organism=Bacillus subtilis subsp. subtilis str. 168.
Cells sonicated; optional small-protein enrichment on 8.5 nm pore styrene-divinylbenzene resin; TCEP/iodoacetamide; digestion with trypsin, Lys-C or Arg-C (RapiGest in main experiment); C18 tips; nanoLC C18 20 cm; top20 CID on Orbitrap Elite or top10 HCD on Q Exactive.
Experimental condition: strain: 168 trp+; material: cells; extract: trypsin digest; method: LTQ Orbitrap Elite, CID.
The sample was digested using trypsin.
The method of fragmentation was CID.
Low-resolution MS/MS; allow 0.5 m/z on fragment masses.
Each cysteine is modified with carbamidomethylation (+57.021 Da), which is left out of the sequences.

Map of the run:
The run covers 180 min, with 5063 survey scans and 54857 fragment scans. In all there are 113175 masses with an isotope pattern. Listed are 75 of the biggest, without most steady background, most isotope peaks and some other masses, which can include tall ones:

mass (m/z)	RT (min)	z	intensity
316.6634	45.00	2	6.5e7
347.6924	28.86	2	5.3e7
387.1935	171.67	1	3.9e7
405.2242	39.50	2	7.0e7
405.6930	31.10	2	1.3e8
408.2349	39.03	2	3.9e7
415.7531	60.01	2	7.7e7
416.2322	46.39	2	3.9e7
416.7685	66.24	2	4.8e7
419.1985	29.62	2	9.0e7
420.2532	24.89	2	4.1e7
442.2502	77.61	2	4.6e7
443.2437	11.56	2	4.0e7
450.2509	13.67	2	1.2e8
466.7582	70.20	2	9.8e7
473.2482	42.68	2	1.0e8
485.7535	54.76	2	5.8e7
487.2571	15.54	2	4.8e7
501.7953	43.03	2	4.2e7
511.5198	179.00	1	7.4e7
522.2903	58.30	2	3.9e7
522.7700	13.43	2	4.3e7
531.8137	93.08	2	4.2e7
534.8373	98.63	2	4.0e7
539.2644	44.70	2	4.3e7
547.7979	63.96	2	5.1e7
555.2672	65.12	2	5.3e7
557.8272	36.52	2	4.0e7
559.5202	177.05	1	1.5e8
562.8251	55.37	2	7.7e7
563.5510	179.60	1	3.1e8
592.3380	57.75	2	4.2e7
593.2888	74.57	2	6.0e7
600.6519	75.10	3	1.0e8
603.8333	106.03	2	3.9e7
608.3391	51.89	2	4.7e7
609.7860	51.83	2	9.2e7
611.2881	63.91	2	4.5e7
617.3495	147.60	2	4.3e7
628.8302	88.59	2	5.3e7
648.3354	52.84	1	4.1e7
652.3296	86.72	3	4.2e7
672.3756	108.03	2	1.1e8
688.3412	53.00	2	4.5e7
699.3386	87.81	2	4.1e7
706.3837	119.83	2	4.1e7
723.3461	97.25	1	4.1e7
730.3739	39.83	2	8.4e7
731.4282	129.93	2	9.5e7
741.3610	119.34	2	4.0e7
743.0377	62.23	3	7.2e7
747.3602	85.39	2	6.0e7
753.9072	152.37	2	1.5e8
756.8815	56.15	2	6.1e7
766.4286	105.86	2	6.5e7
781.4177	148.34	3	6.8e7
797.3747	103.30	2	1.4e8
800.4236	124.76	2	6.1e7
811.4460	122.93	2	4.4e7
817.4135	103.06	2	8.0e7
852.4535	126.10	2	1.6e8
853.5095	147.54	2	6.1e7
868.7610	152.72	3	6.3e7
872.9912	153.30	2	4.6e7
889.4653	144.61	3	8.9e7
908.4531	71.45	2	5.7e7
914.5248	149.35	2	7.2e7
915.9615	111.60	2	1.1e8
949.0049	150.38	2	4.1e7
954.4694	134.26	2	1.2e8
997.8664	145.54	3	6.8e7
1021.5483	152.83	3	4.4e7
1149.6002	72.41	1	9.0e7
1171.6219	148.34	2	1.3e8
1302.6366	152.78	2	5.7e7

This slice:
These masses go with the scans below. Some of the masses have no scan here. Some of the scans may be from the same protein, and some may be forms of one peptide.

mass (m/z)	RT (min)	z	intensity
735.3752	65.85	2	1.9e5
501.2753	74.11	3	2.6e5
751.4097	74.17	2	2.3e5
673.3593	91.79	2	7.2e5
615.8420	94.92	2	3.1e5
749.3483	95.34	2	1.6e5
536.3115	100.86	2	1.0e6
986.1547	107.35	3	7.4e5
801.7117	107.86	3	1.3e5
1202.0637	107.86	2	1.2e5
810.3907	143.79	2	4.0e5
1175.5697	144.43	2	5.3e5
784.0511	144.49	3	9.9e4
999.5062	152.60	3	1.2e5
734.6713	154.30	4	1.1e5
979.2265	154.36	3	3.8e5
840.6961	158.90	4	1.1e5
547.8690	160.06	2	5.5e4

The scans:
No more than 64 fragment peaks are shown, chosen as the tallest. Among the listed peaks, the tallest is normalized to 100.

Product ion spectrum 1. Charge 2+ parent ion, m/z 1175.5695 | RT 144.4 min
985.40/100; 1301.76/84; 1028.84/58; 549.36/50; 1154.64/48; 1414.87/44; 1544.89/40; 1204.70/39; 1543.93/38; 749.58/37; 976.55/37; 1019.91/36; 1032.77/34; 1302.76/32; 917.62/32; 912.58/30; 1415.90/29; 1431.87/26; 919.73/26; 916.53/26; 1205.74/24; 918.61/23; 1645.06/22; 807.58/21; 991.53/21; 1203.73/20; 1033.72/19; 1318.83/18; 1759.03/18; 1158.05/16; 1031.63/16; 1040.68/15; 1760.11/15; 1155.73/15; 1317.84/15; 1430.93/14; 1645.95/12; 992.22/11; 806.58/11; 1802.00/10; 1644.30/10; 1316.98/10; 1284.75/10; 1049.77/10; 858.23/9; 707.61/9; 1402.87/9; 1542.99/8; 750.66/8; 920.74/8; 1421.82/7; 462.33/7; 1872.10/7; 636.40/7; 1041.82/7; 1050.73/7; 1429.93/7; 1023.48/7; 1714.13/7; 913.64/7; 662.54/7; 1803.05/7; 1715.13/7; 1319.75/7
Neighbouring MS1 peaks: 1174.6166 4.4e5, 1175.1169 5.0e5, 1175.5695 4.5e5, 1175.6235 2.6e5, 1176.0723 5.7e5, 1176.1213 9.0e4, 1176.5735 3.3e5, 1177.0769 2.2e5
Ion assignments: 462.33 (y3); 549.36 (y4); 662.54 (y5); 749.58 (y6); 912.58 (y7); 1040.68 (y8); 1154.64 (y9); 1301.76 (y10); 1414.87 (y11); 1543.93 (y12); 1645.06 (y13); 1759.03 (y14); 985.40 (y16++); 1028.84 (y17++); 807.58 (b7); 1049.77 (b9); 1802.00 (b15); 1023.48 (y8-NH3); 1284.75 (y10-NH3); 1031.63 (b9-H2O); 1421.82 (b12-NH3); 750.66 (y6 13C); 913.64 (y7 13C); 1041.82 (y8 13C); 1050.73 (b9 13C); 1155.73 (y9 13C); 1302.76 (y10 13C); 1415.90 (y11 13C); 1544.89 (y12 13C); 1645.95 (y13 13C); 1760.11 (y14 13C); 1803.05 (b15 13C)
Best candidate: FFSPINTEIFNQYSISWEK - high
Protein: RsbT co-antagonist protein RsbRA (rsbRA, P42409)

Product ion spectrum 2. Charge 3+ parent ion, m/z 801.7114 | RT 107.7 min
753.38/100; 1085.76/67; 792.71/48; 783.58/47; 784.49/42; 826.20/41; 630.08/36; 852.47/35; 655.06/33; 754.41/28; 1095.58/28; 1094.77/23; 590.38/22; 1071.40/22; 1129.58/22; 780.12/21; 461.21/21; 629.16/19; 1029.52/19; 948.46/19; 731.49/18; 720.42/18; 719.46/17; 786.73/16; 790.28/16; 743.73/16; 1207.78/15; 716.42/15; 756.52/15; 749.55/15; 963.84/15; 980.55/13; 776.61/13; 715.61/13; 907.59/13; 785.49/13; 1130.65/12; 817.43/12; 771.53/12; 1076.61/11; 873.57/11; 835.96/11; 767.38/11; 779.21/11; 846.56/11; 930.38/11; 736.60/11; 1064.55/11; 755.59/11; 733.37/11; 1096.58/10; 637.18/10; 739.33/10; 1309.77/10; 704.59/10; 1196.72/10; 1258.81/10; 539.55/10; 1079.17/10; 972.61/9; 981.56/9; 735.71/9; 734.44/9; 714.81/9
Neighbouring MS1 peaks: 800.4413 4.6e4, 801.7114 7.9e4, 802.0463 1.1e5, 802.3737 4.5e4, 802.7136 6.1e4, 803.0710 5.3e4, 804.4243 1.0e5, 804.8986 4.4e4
Ion assignments: 461.21 (y4); 590.38 (y5); 753.38 (y6); 852.47 (y7); 980.55 (y8); 1095.58 (y9); 1196.72 (y10); 1309.77 (y11); 719.46 (y12++); 716.42 (b6); 655.06 (b11++); 776.61 (b13++); 826.20 (b14++); 907.59 (b15++); 1085.76 (b18++); 948.46 (b8-H2O); 767.38 (b13-H2O++); 754.41 (y6 13C); 981.56 (y8 13C); 1096.58 (y9 13C)
Best candidate: ELSEQESYQLTDQVYENISK - high
Protein: RsbT co-antagonist protein RsbRA (rsbRA, P42409)

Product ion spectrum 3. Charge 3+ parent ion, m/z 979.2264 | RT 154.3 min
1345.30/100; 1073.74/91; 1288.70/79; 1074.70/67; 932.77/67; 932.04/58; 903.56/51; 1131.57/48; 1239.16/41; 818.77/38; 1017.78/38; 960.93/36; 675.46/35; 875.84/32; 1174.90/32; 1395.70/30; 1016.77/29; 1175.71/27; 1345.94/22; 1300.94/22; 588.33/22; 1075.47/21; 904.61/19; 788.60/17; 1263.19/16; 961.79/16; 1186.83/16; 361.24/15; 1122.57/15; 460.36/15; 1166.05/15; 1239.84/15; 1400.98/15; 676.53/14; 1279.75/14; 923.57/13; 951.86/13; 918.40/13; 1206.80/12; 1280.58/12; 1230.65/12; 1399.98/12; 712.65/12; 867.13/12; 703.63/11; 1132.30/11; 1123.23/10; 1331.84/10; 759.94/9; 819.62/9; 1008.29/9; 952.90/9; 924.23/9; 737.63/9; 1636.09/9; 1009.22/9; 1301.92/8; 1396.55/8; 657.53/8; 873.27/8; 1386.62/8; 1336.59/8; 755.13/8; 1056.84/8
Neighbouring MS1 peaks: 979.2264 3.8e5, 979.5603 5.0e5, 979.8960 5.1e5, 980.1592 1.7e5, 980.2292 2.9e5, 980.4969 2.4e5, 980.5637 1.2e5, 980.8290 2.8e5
Ion assignments: 361.24 (y3); 460.36 (y4); 588.33 (y5); 675.46 (y6); 788.60 (y7); 903.56 (y8); 1016.77 (y9); 1073.74 (y10); 1186.83 (y11); 1300.94 (y12); 1399.98 (y13); 1239.84 (y23++); 1331.84 (y25++); 712.65 (b13++); 1636.09 (b15); 818.77 (b15++); 875.84 (b16++); 932.04 (b17++); 960.93 (b18++); 1131.57 (b21++); 1174.90 (b22++); 1239.16 (b23++); 1288.70 (b24++); 1395.70 (b26++); 657.53 (y6-H2O); 1056.84 (y10-NH3); 703.63 (b13-H2O++); 951.86 (b18-H2O++); 1008.29 (b19-H2O++); 1386.62 (b26-H2O++); 676.53 (y6 13C); 904.61 (y8 13C); 1301.92 (y12 13C)
Best candidate: CLLAGIRPEIAQTIVNLGIDLSQVITK - high
Protein: RsbT co-antagonist protein RsbRA (rsbRA, P42409)

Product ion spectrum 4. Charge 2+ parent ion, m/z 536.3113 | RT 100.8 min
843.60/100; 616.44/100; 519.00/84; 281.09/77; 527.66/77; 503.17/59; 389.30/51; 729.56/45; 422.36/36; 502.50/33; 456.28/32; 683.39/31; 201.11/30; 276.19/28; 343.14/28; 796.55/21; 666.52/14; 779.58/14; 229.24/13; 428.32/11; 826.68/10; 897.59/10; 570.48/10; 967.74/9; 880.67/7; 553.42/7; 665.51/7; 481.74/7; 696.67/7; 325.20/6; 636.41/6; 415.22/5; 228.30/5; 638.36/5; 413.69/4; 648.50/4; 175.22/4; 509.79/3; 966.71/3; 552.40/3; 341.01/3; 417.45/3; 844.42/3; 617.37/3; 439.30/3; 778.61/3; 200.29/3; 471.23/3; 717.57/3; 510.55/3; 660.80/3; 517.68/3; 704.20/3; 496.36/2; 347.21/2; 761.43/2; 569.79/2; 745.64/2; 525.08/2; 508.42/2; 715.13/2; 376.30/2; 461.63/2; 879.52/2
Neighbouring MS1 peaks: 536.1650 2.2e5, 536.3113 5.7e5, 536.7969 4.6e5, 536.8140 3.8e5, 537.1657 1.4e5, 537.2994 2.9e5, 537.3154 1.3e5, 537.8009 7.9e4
Ion assignments: 175.22 (y1); 276.19 (y2); 389.30 (y3); 502.50 (y4); 616.44 (y5); 729.56 (y6); 843.60 (y7); 422.36 (y7++); 229.24 (b2); 343.14 (b3); 456.28 (b4); 570.48 (b5); 683.39 (b6); 796.55 (b7); 897.59 (b8); 325.20 (b3-H2O); 439.30 (b4-NH3); 552.40 (b5-H2O); 553.42 (b5-NH3); 665.51 (b6-H2O); 666.52 (b6-NH3); 778.61 (b7-H2O); 779.58 (b7-NH3); 879.52 (b8-H2O); 201.11 (a2); 428.32 (a4); 527.66 (prec-H2O++); 617.37 (y5 13C); 844.42 (y7 13C)
Best candidate: DLNLNIITR - high
Protein: PhoH-like protein (phoH, P46343)

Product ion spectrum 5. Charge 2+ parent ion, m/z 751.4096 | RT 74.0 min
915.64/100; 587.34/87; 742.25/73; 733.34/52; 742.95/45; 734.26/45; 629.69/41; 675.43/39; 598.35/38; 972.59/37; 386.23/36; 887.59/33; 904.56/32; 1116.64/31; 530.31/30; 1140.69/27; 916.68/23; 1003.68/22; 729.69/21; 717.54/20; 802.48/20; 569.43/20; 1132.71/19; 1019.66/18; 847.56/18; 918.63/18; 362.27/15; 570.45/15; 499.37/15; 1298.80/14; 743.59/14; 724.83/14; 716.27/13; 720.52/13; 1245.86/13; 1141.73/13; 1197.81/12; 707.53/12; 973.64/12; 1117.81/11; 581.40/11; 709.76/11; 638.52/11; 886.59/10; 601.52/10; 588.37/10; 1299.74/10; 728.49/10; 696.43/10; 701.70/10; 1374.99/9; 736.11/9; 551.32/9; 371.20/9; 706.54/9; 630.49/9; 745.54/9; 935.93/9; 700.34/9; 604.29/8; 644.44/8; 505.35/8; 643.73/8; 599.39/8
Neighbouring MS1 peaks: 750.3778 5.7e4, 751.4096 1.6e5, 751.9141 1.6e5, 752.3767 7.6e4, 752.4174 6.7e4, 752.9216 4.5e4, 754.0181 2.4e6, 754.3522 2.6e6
Ion assignments: 362.27 (y4); 530.31 (y6); 587.34 (y7); 700.34 (y8); 904.56 (y10); 1003.68 (y11); 1116.64 (y12); 386.23 (b3); 499.37 (b4); 598.35 (b5); 745.54 (b6); 802.48 (b7); 915.64 (b8); 972.59 (b9); 1140.69 (b11); 1197.81 (b12); 1298.80 (b13); 581.40 (b5-NH3); 728.49 (b6-NH3); 717.54 (a6); 742.25 (prec-H2O++); 588.37 (y7 13C); 599.39 (b5 13C); 916.68 (b8 13C); 973.64 (b9 13C); 1117.81 (y12 13C); 1141.73 (b11 13C); 1299.74 (b13 13C)
Best candidate: RNDLVFGIGPAGTGK - high
Protein: PhoH-like protein (phoH, P46343)

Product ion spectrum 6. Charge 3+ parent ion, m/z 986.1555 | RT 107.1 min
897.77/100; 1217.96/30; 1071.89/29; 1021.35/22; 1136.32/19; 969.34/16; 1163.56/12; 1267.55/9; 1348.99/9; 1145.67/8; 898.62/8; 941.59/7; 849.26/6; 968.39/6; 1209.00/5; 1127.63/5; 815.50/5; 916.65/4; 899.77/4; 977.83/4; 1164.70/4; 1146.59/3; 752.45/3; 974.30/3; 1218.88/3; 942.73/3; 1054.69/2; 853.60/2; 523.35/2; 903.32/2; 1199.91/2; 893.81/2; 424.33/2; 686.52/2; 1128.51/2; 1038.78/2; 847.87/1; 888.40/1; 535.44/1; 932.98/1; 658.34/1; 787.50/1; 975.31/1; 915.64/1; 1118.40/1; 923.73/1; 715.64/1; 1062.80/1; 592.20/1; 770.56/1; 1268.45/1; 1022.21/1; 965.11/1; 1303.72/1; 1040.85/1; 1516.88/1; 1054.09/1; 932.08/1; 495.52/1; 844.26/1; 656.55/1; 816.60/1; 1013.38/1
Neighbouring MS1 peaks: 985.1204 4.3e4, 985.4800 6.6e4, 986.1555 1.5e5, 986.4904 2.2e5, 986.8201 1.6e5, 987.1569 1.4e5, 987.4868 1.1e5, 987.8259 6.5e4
Ion assignments: 941.59 (y8); 849.26 (y14++); 897.77 (y15++); 977.83 (y16++); 1021.35 (y17++); 1071.89 (y18++); 1136.32 (y19++); 1217.96 (y20++); 1267.55 (y21++); 1348.99 (y22++); 523.35 (b4); 815.50 (b6); 916.65 (b7); 1163.56 (b9); 1145.67 (b9-H2O); 816.60 (b6 13C); 942.73 (y8 13C); 1146.59 (b9-H2O 13C)
Best candidate: FIYVYETSCPPCQEIKPELNEVIK - high
Protein: SPbeta prophage-derived disulfide bond formation protein A (bdbA, P68569)

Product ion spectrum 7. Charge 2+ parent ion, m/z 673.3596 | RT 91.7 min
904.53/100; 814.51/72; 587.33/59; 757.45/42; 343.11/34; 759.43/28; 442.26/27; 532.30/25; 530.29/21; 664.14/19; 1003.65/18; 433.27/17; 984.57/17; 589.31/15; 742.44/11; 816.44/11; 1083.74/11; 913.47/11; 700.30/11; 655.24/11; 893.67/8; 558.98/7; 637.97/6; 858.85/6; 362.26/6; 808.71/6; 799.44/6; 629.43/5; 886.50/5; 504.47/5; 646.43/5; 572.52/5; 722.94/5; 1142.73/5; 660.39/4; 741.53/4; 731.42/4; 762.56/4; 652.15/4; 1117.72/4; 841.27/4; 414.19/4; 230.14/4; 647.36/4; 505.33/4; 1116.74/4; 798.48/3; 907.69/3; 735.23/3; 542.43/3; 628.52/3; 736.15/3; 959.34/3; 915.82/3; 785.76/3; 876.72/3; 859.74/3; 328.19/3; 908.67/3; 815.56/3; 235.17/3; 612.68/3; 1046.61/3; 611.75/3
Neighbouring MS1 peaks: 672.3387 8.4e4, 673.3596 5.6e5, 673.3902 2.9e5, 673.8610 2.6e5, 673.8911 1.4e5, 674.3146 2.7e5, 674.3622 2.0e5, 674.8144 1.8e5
Relative to scan 5, the neutral mass is about 156.10 Da lighter. The peaks in common include scan 5's y4, y6, y7, y8, y10, y11 and y12. Shifted by that mass: scan 5's b3 to 230.14 (b2 here), b4 to 343.11 (b3 here), b5 to 442.26 (b4 here), b6 to 589.31 (b5 here), b7 to 646.43 (b6 here).
Ion assignments: 362.26 (y4); 433.27 (y5); 530.29 (y6); 587.33 (y7); 700.30 (y8); 757.45 (y9); 904.53 (y10); 1003.65 (y11); 1116.74 (y12); 558.98 (y12++); 230.14 (b2); 343.11 (b3); 442.26 (b4); 589.31 (b5); 646.43 (b6); 759.43 (b7); 816.44 (b8); 913.47 (b9); 984.57 (b10); 1142.73 (b12); 886.50 (y10-H2O); 629.43 (b6-NH3); 742.44 (b7-NH3); 798.48 (b8-H2O); 799.44 (b8-NH3); 414.19 (a4); 731.42 (a7); 664.14 (prec-H2O++)
Best candidate: NDLVFGIGPAGTGK - high
Protein: PhoH-like protein (phoH, P46343)

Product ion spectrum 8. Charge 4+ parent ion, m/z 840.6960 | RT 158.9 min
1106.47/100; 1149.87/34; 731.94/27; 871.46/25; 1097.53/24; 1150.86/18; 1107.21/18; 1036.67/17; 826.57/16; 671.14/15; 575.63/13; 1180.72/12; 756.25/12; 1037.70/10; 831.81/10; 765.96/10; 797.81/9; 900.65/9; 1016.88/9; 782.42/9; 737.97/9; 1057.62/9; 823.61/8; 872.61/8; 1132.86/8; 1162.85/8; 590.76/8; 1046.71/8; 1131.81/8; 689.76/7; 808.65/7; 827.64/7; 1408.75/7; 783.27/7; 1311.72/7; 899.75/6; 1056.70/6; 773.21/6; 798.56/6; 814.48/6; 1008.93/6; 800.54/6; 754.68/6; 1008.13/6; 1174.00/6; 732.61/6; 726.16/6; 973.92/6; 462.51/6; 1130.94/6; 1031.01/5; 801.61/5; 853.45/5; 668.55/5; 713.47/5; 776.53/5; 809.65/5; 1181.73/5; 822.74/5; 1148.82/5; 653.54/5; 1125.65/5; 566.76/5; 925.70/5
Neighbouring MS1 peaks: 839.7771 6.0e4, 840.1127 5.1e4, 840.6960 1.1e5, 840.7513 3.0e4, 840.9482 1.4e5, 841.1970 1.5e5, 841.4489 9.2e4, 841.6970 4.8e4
Ion assignments: 713.47 (y5); 814.48 (y6); 871.46 (y7); 1180.72 (y10); 1311.72 (y11); 1008.13 (y17++); 1057.62 (y18++); 1106.47 (y19++); 1162.85 (y20++); 668.55 (b6); 826.57 (b8); 1036.67 (b10); 1149.87 (b11); 575.63 (b11++); 853.45 (y7-H2O); 1131.81 (b11-H2O); 798.56 (a8); 827.64 (b8 13C); 1037.70 (b10 13C); 1150.86 (b11 13C); 1181.73 (y10 13C)
Best candidate: IALQELSAPLIPVFENITVMPLVGTIDT[+79.9663]ER - low / IALQELSAPLIPVFENITVMPLVGT[+79.9663]IDTER - very low
The peaks do not settle the modification site.
Protein: RsbT co-antagonist protein RsbRA (rsbRA, P42409)

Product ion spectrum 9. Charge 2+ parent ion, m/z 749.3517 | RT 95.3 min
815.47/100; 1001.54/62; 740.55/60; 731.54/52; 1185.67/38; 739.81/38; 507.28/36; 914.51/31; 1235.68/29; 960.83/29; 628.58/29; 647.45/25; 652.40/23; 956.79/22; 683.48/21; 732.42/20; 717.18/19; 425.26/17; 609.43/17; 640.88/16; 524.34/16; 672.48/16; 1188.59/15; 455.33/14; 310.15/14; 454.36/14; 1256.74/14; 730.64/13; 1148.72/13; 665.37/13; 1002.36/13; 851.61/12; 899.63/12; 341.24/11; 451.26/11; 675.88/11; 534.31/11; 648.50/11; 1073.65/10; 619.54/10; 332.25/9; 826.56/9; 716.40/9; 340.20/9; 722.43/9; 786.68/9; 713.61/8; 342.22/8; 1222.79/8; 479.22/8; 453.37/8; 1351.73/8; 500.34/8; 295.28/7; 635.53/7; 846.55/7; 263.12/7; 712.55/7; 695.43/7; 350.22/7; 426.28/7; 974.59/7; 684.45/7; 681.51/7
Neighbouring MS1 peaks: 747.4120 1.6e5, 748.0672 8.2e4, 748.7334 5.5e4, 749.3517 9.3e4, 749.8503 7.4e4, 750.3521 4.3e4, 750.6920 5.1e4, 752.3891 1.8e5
Ion assignments: 310.15 (y2); 425.26 (y3); 524.34 (y4); 652.40 (y5); 815.47 (y6); 914.51 (y7); 1001.54 (y8); 1148.72 (y9); 1235.68 (y10); 675.88 (y11++); 263.12 (b2); 350.22 (b3); 683.48 (b6); 846.55 (b7); 974.59 (b8); 1073.65 (b9); 1188.59 (b10); 1351.73 (b11); 507.28 (y4-NH3); 332.25 (b3-H2O); 479.22 (b4-H2O); 665.37 (b6-H2O); 740.55 (prec-H2O++); 684.45 (b6 13C); 1002.36 (y8 13C)
Best candidate: FDSFSVYQVDYK - high
Protein: Cytochrome c biogenesis protein ResB (resB, P35161)

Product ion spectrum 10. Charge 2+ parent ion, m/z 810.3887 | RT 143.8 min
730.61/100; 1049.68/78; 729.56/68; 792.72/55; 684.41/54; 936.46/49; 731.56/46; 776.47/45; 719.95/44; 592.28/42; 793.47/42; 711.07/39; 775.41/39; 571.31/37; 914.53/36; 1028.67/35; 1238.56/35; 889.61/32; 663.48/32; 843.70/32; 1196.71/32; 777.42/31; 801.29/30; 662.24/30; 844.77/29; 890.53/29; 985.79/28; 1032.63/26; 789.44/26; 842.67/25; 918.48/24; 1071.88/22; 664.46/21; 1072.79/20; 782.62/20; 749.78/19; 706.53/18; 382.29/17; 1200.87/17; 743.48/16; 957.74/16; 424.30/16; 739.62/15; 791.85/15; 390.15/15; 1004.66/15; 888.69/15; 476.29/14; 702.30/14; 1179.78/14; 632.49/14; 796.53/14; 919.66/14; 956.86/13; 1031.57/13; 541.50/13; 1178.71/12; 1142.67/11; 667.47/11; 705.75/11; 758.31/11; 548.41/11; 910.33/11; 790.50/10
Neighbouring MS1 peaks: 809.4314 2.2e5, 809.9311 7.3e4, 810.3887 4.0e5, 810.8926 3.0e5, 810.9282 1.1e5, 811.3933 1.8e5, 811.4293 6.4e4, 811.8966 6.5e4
Compared with scan 1, this peptide measures about 730.36 Da lighter. Recurring here: that scan's b9. Shifted by that mass: scan 1's y9 to 424.30 (y3 here), y10 to 571.31 (y4 here), y11 to 684.41 (y5 here), y13 to 914.53 (y7 here), y14 to 1028.67 (y8 here).
Ion assignments: 424.30 (y3); 571.31 (y4); 684.41 (y5); 914.53 (y7); 1028.67 (y8); 1238.56 (y10); 382.29 (b3); 592.28 (b5); 706.53 (b6); 936.46 (b8); 1049.68 (b9); 1196.71 (b10); 667.47 (y5-NH3); 789.44 (b7-H2O); 918.48 (b8-H2O); 1031.57 (b9-H2O); 1032.63 (b9-NH3); 1178.71 (b10-H2O); 801.29 (prec-H2O++); 790.50 (b7-H2O 13C); 919.66 (b8-H2O 13C)
Best candidate: FFSPINTEIFNQY - high
Protein: RsbT co-antagonist protein RsbRA (rsbRA, P42409)

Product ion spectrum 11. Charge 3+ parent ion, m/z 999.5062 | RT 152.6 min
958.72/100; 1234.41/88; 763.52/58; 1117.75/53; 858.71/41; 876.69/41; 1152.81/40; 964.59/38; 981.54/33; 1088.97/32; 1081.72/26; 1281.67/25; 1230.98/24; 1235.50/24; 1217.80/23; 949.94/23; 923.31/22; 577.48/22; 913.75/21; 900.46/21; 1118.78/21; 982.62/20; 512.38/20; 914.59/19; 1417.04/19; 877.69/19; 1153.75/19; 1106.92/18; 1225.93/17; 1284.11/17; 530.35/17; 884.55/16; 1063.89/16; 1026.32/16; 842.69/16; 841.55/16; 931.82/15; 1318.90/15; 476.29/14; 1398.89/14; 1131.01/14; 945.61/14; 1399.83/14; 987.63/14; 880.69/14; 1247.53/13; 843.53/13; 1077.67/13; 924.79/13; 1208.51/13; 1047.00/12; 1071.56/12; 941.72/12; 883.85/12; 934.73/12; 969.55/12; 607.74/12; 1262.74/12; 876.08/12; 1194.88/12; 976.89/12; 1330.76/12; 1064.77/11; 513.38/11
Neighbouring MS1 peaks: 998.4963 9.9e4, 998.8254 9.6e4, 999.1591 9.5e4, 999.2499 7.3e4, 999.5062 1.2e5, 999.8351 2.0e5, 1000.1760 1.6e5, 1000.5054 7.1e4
Ion assignments: 476.29 (y4); 577.48 (y5); 763.52 (y6); 876.69 (y7); 1117.75 (y9); 1230.98 (y10); 858.71 (y14++); 923.31 (y15++); 958.72 (y16++); 1088.97 (y18++); 1234.41 (y20++); 1284.11 (y21++); 530.35 (b5); 1081.72 (b9); 1281.67 (b11); 1318.90 (b22++); 987.63 (y8-NH3); 512.38 (b5-H2O); 1417.04 (b24-H2O++); 1152.81 (y19++ or b10); 877.69 (y7 13C); 1118.78 (y9 13C)
Best candidate: SNQTVYQFIAENQNELLQLWTDTLK - high
Protein: RsbT co-antagonist protein RsbRA (rsbRA, P42409)

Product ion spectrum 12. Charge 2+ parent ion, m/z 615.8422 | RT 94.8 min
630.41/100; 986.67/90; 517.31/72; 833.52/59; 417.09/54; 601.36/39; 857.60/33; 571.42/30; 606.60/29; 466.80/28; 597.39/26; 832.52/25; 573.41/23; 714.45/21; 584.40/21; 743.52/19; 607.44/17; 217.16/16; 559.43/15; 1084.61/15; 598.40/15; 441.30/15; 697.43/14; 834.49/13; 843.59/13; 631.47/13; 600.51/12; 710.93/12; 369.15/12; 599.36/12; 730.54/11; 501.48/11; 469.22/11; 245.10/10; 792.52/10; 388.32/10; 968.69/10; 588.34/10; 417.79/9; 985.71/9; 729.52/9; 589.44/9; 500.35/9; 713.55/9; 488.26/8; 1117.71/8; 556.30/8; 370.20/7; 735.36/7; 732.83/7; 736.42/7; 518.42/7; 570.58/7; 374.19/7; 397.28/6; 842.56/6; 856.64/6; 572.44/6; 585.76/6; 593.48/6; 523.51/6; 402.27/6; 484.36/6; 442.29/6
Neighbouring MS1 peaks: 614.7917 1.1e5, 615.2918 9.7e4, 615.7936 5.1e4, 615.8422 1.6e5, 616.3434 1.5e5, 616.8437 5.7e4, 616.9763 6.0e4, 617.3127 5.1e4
Ion assignments: 402.27 (y4); 517.31 (y5); 630.41 (y6); 743.52 (y7); 857.60 (y8); 986.67 (y9); 1117.71 (y10); 559.43 (y10++); 245.10 (b2); 374.19 (b3); 488.26 (b4); 601.36 (b5); 714.45 (b6); 1084.61 (b10); 500.35 (y5-NH3); 584.40 (b5-NH3); 697.43 (b6-NH3); 217.16 (a2); 518.42 (y5 13C); 631.47 (y6 13C)
Best candidate: IMENLLN[+0.9840]GVVK - high
Protein: RsbT co-antagonist protein RsbRA (rsbRA, P42409)

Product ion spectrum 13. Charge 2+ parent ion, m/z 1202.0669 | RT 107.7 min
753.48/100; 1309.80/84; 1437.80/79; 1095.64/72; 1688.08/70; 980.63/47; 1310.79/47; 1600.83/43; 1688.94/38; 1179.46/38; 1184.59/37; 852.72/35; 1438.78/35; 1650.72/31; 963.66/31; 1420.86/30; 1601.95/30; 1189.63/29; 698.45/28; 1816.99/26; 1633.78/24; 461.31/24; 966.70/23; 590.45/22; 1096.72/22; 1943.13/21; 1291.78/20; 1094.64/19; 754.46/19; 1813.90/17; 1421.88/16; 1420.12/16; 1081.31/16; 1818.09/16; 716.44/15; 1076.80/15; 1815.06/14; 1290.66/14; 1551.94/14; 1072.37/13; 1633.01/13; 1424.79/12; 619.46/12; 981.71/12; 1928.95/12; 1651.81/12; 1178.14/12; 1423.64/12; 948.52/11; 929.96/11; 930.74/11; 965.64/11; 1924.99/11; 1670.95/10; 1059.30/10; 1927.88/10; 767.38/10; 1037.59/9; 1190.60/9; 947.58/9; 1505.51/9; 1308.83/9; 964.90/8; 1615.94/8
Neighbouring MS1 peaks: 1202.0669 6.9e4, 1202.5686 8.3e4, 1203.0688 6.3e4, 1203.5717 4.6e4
Same neutral mass as scan 2, in a different charge state and at about the same time. Recurring here: that scan's b6, y4, y5, y6, y7, y8, y9 and y11.
Ion assignments: 461.31 (y4); 590.45 (y5); 753.48 (y6); 852.72 (y7); 980.63 (y8); 1095.64 (y9); 1309.80 (y11); 1437.80 (y12); 1600.83 (y13); 1688.08 (y14); 1816.99 (y15); 1037.59 (y17++); 1081.31 (y18++); 716.44 (b6); 1094.64 (b9); 1308.83 (b11); 1423.64 (b12); 1551.94 (b13); 1650.72 (b14); 1813.90 (b15); 1670.95 (y14-NH3); 698.45 (b6-H2O); 948.52 (b8-H2O); 1189.63 (b10-H2O); 1290.66 (b11-H2O); 1633.78 (b14-NH3); 1924.99 (b16-H2O); 1291.78 (y11-H2O or b11-NH3); 754.46 (y6 13C); 981.71 (y8 13C); 1096.72 (y9 13C); 1310.79 (y11 13C); 1424.79 (b12 13C); 1438.78 (y12 13C); 1601.95 (y13 13C); 1651.81 (b14 13C); 1688.94 (y14 13C); 1815.06 (b15 13C); 1818.09 (y15 13C)
Best candidate: ELSEQESYQLTDQVYENISK - high
Protein: RsbT co-antagonist protein RsbRA (rsbRA, P42409)

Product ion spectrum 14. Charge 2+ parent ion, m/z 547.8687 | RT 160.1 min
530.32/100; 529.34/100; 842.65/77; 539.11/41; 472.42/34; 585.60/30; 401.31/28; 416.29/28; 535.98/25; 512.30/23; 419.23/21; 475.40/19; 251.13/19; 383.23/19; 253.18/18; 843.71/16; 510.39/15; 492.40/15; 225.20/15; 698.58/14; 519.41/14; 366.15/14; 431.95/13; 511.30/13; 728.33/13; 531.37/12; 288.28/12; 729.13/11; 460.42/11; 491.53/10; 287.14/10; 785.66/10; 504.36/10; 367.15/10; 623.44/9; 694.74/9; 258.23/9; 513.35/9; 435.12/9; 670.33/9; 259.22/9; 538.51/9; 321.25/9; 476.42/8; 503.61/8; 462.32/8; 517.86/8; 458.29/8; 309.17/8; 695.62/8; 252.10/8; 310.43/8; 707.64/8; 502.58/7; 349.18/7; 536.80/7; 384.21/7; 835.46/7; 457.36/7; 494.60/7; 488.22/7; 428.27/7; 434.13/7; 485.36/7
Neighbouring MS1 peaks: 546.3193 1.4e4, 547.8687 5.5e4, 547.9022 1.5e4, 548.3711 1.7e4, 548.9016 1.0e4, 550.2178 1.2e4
Ion assignments: 288.28 (y2); 401.31 (y3); 472.42 (y4); 585.60 (y5); 698.58 (y6); 785.66 (y7); 842.65 (y8); 253.18 (b2); 310.43 (b3); 510.39 (b5); 623.44 (b6); 492.40 (b5-H2O); 225.20 (a2); 539.11 (prec-H2O++); 843.71 (y8 13C)
Best candidate: [+26.0157]-LLGSLLALIR - medium
Protein: PhoH-like protein (phoH, P46343), if the peptide is right

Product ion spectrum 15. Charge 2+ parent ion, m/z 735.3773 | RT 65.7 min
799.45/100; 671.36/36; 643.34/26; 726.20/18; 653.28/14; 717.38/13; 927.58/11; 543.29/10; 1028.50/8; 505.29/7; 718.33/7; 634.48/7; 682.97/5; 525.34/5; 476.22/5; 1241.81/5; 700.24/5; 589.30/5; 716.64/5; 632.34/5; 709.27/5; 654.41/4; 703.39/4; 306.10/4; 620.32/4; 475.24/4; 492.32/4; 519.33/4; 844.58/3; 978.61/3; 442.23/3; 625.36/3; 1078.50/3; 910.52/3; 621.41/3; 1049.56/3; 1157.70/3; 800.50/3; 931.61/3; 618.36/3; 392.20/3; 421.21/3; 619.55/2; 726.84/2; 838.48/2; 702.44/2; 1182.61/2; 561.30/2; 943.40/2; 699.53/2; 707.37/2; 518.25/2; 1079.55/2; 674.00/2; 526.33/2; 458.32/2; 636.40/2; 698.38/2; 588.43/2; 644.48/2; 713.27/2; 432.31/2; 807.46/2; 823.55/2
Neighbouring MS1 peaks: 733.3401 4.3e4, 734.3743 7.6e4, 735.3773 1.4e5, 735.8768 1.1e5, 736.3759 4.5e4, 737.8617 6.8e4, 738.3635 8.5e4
Ion assignments: 306.10 (y2); 421.21 (y3); 492.32 (y4); 702.44 (y6); 799.45 (y7); 927.58 (y8); 1028.50 (y9); 1157.70 (y10); 442.23 (b4); 543.29 (b5); 671.36 (b6); 978.61 (b9); 1049.56 (b10); 475.24 (y4-NH3); 910.52 (y8-NH3); 525.34 (b5-H2O); 653.28 (b6-H2O); 643.34 (y11++ or a6); 726.20 (prec-H2O++); 800.50 (y7 13C)
Best candidate: ALQETQPPLADMR - high
Protein: Cytochrome c biogenesis protein ResB (resB, P35161)

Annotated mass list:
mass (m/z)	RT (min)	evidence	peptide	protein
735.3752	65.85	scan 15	ALQETQPPLADMR	resB
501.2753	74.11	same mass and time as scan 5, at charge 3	RNDLVFGIGPAGTGK	phoH
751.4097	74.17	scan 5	RNDLVFGIGPAGTGK	phoH
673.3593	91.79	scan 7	NDLVFGIGPAGTGK	phoH
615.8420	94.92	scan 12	IMENLLN[+0.9840]GVVK	rsbRA
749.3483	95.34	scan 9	FDSFSVYQVDYK	resB
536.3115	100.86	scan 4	DLNLNIITR	phoH
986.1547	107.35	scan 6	FIYVYETSCPPCQEIKPELNEVIK	bdbA
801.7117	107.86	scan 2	ELSEQESYQLTDQVYENISK	rsbRA
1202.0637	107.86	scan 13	ELSEQESYQLTDQVYENISK	rsbRA
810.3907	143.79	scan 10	FFSPINTEIFNQY	rsbRA
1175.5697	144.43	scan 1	FFSPINTEIFNQYSISWEK	rsbRA
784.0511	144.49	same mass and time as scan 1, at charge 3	FFSPINTEIFNQYSISWEK	rsbRA
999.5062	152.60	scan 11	SNQTVYQFIAENQNELLQLWTDTLK	rsbRA
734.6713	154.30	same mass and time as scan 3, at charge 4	CLLAGIRPEIAQTIVNLGIDLSQVITK	rsbRA
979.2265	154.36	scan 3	CLLAGIRPEIAQTIVNLGIDLSQVITK	rsbRA
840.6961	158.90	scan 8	IALQELSAPLIPVFENITVMPLVGTIDT[+79.9663]ER (site uncertain)	rsbRA
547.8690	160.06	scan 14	[+26.0157]-LLGSLLALIR (uncertain)	phoH, if the peptide is right

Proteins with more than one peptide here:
- Scans 1, 2, 3, 8, 10, 11, 12 and 13: 7 peptides of RsbT co-antagonist protein RsbRA (rsbRA, P42409). These scans cover residues 3-47, 119-137, 144-173, 177-187 and 225-251 of its 274 residues.
- Scans 4, 5 and 7: 3 peptides of PhoH-like protein (phoH, P46343). These scans cover residues 35-43 and 129-143 of its 319 residues. Scan 14 may belong here too.
- Scans 9 and 15: 2 peptides of Cytochrome c biogenesis protein ResB (resB, P35161). These scans cover residues 25-37 and 332-343 of its 542 residues.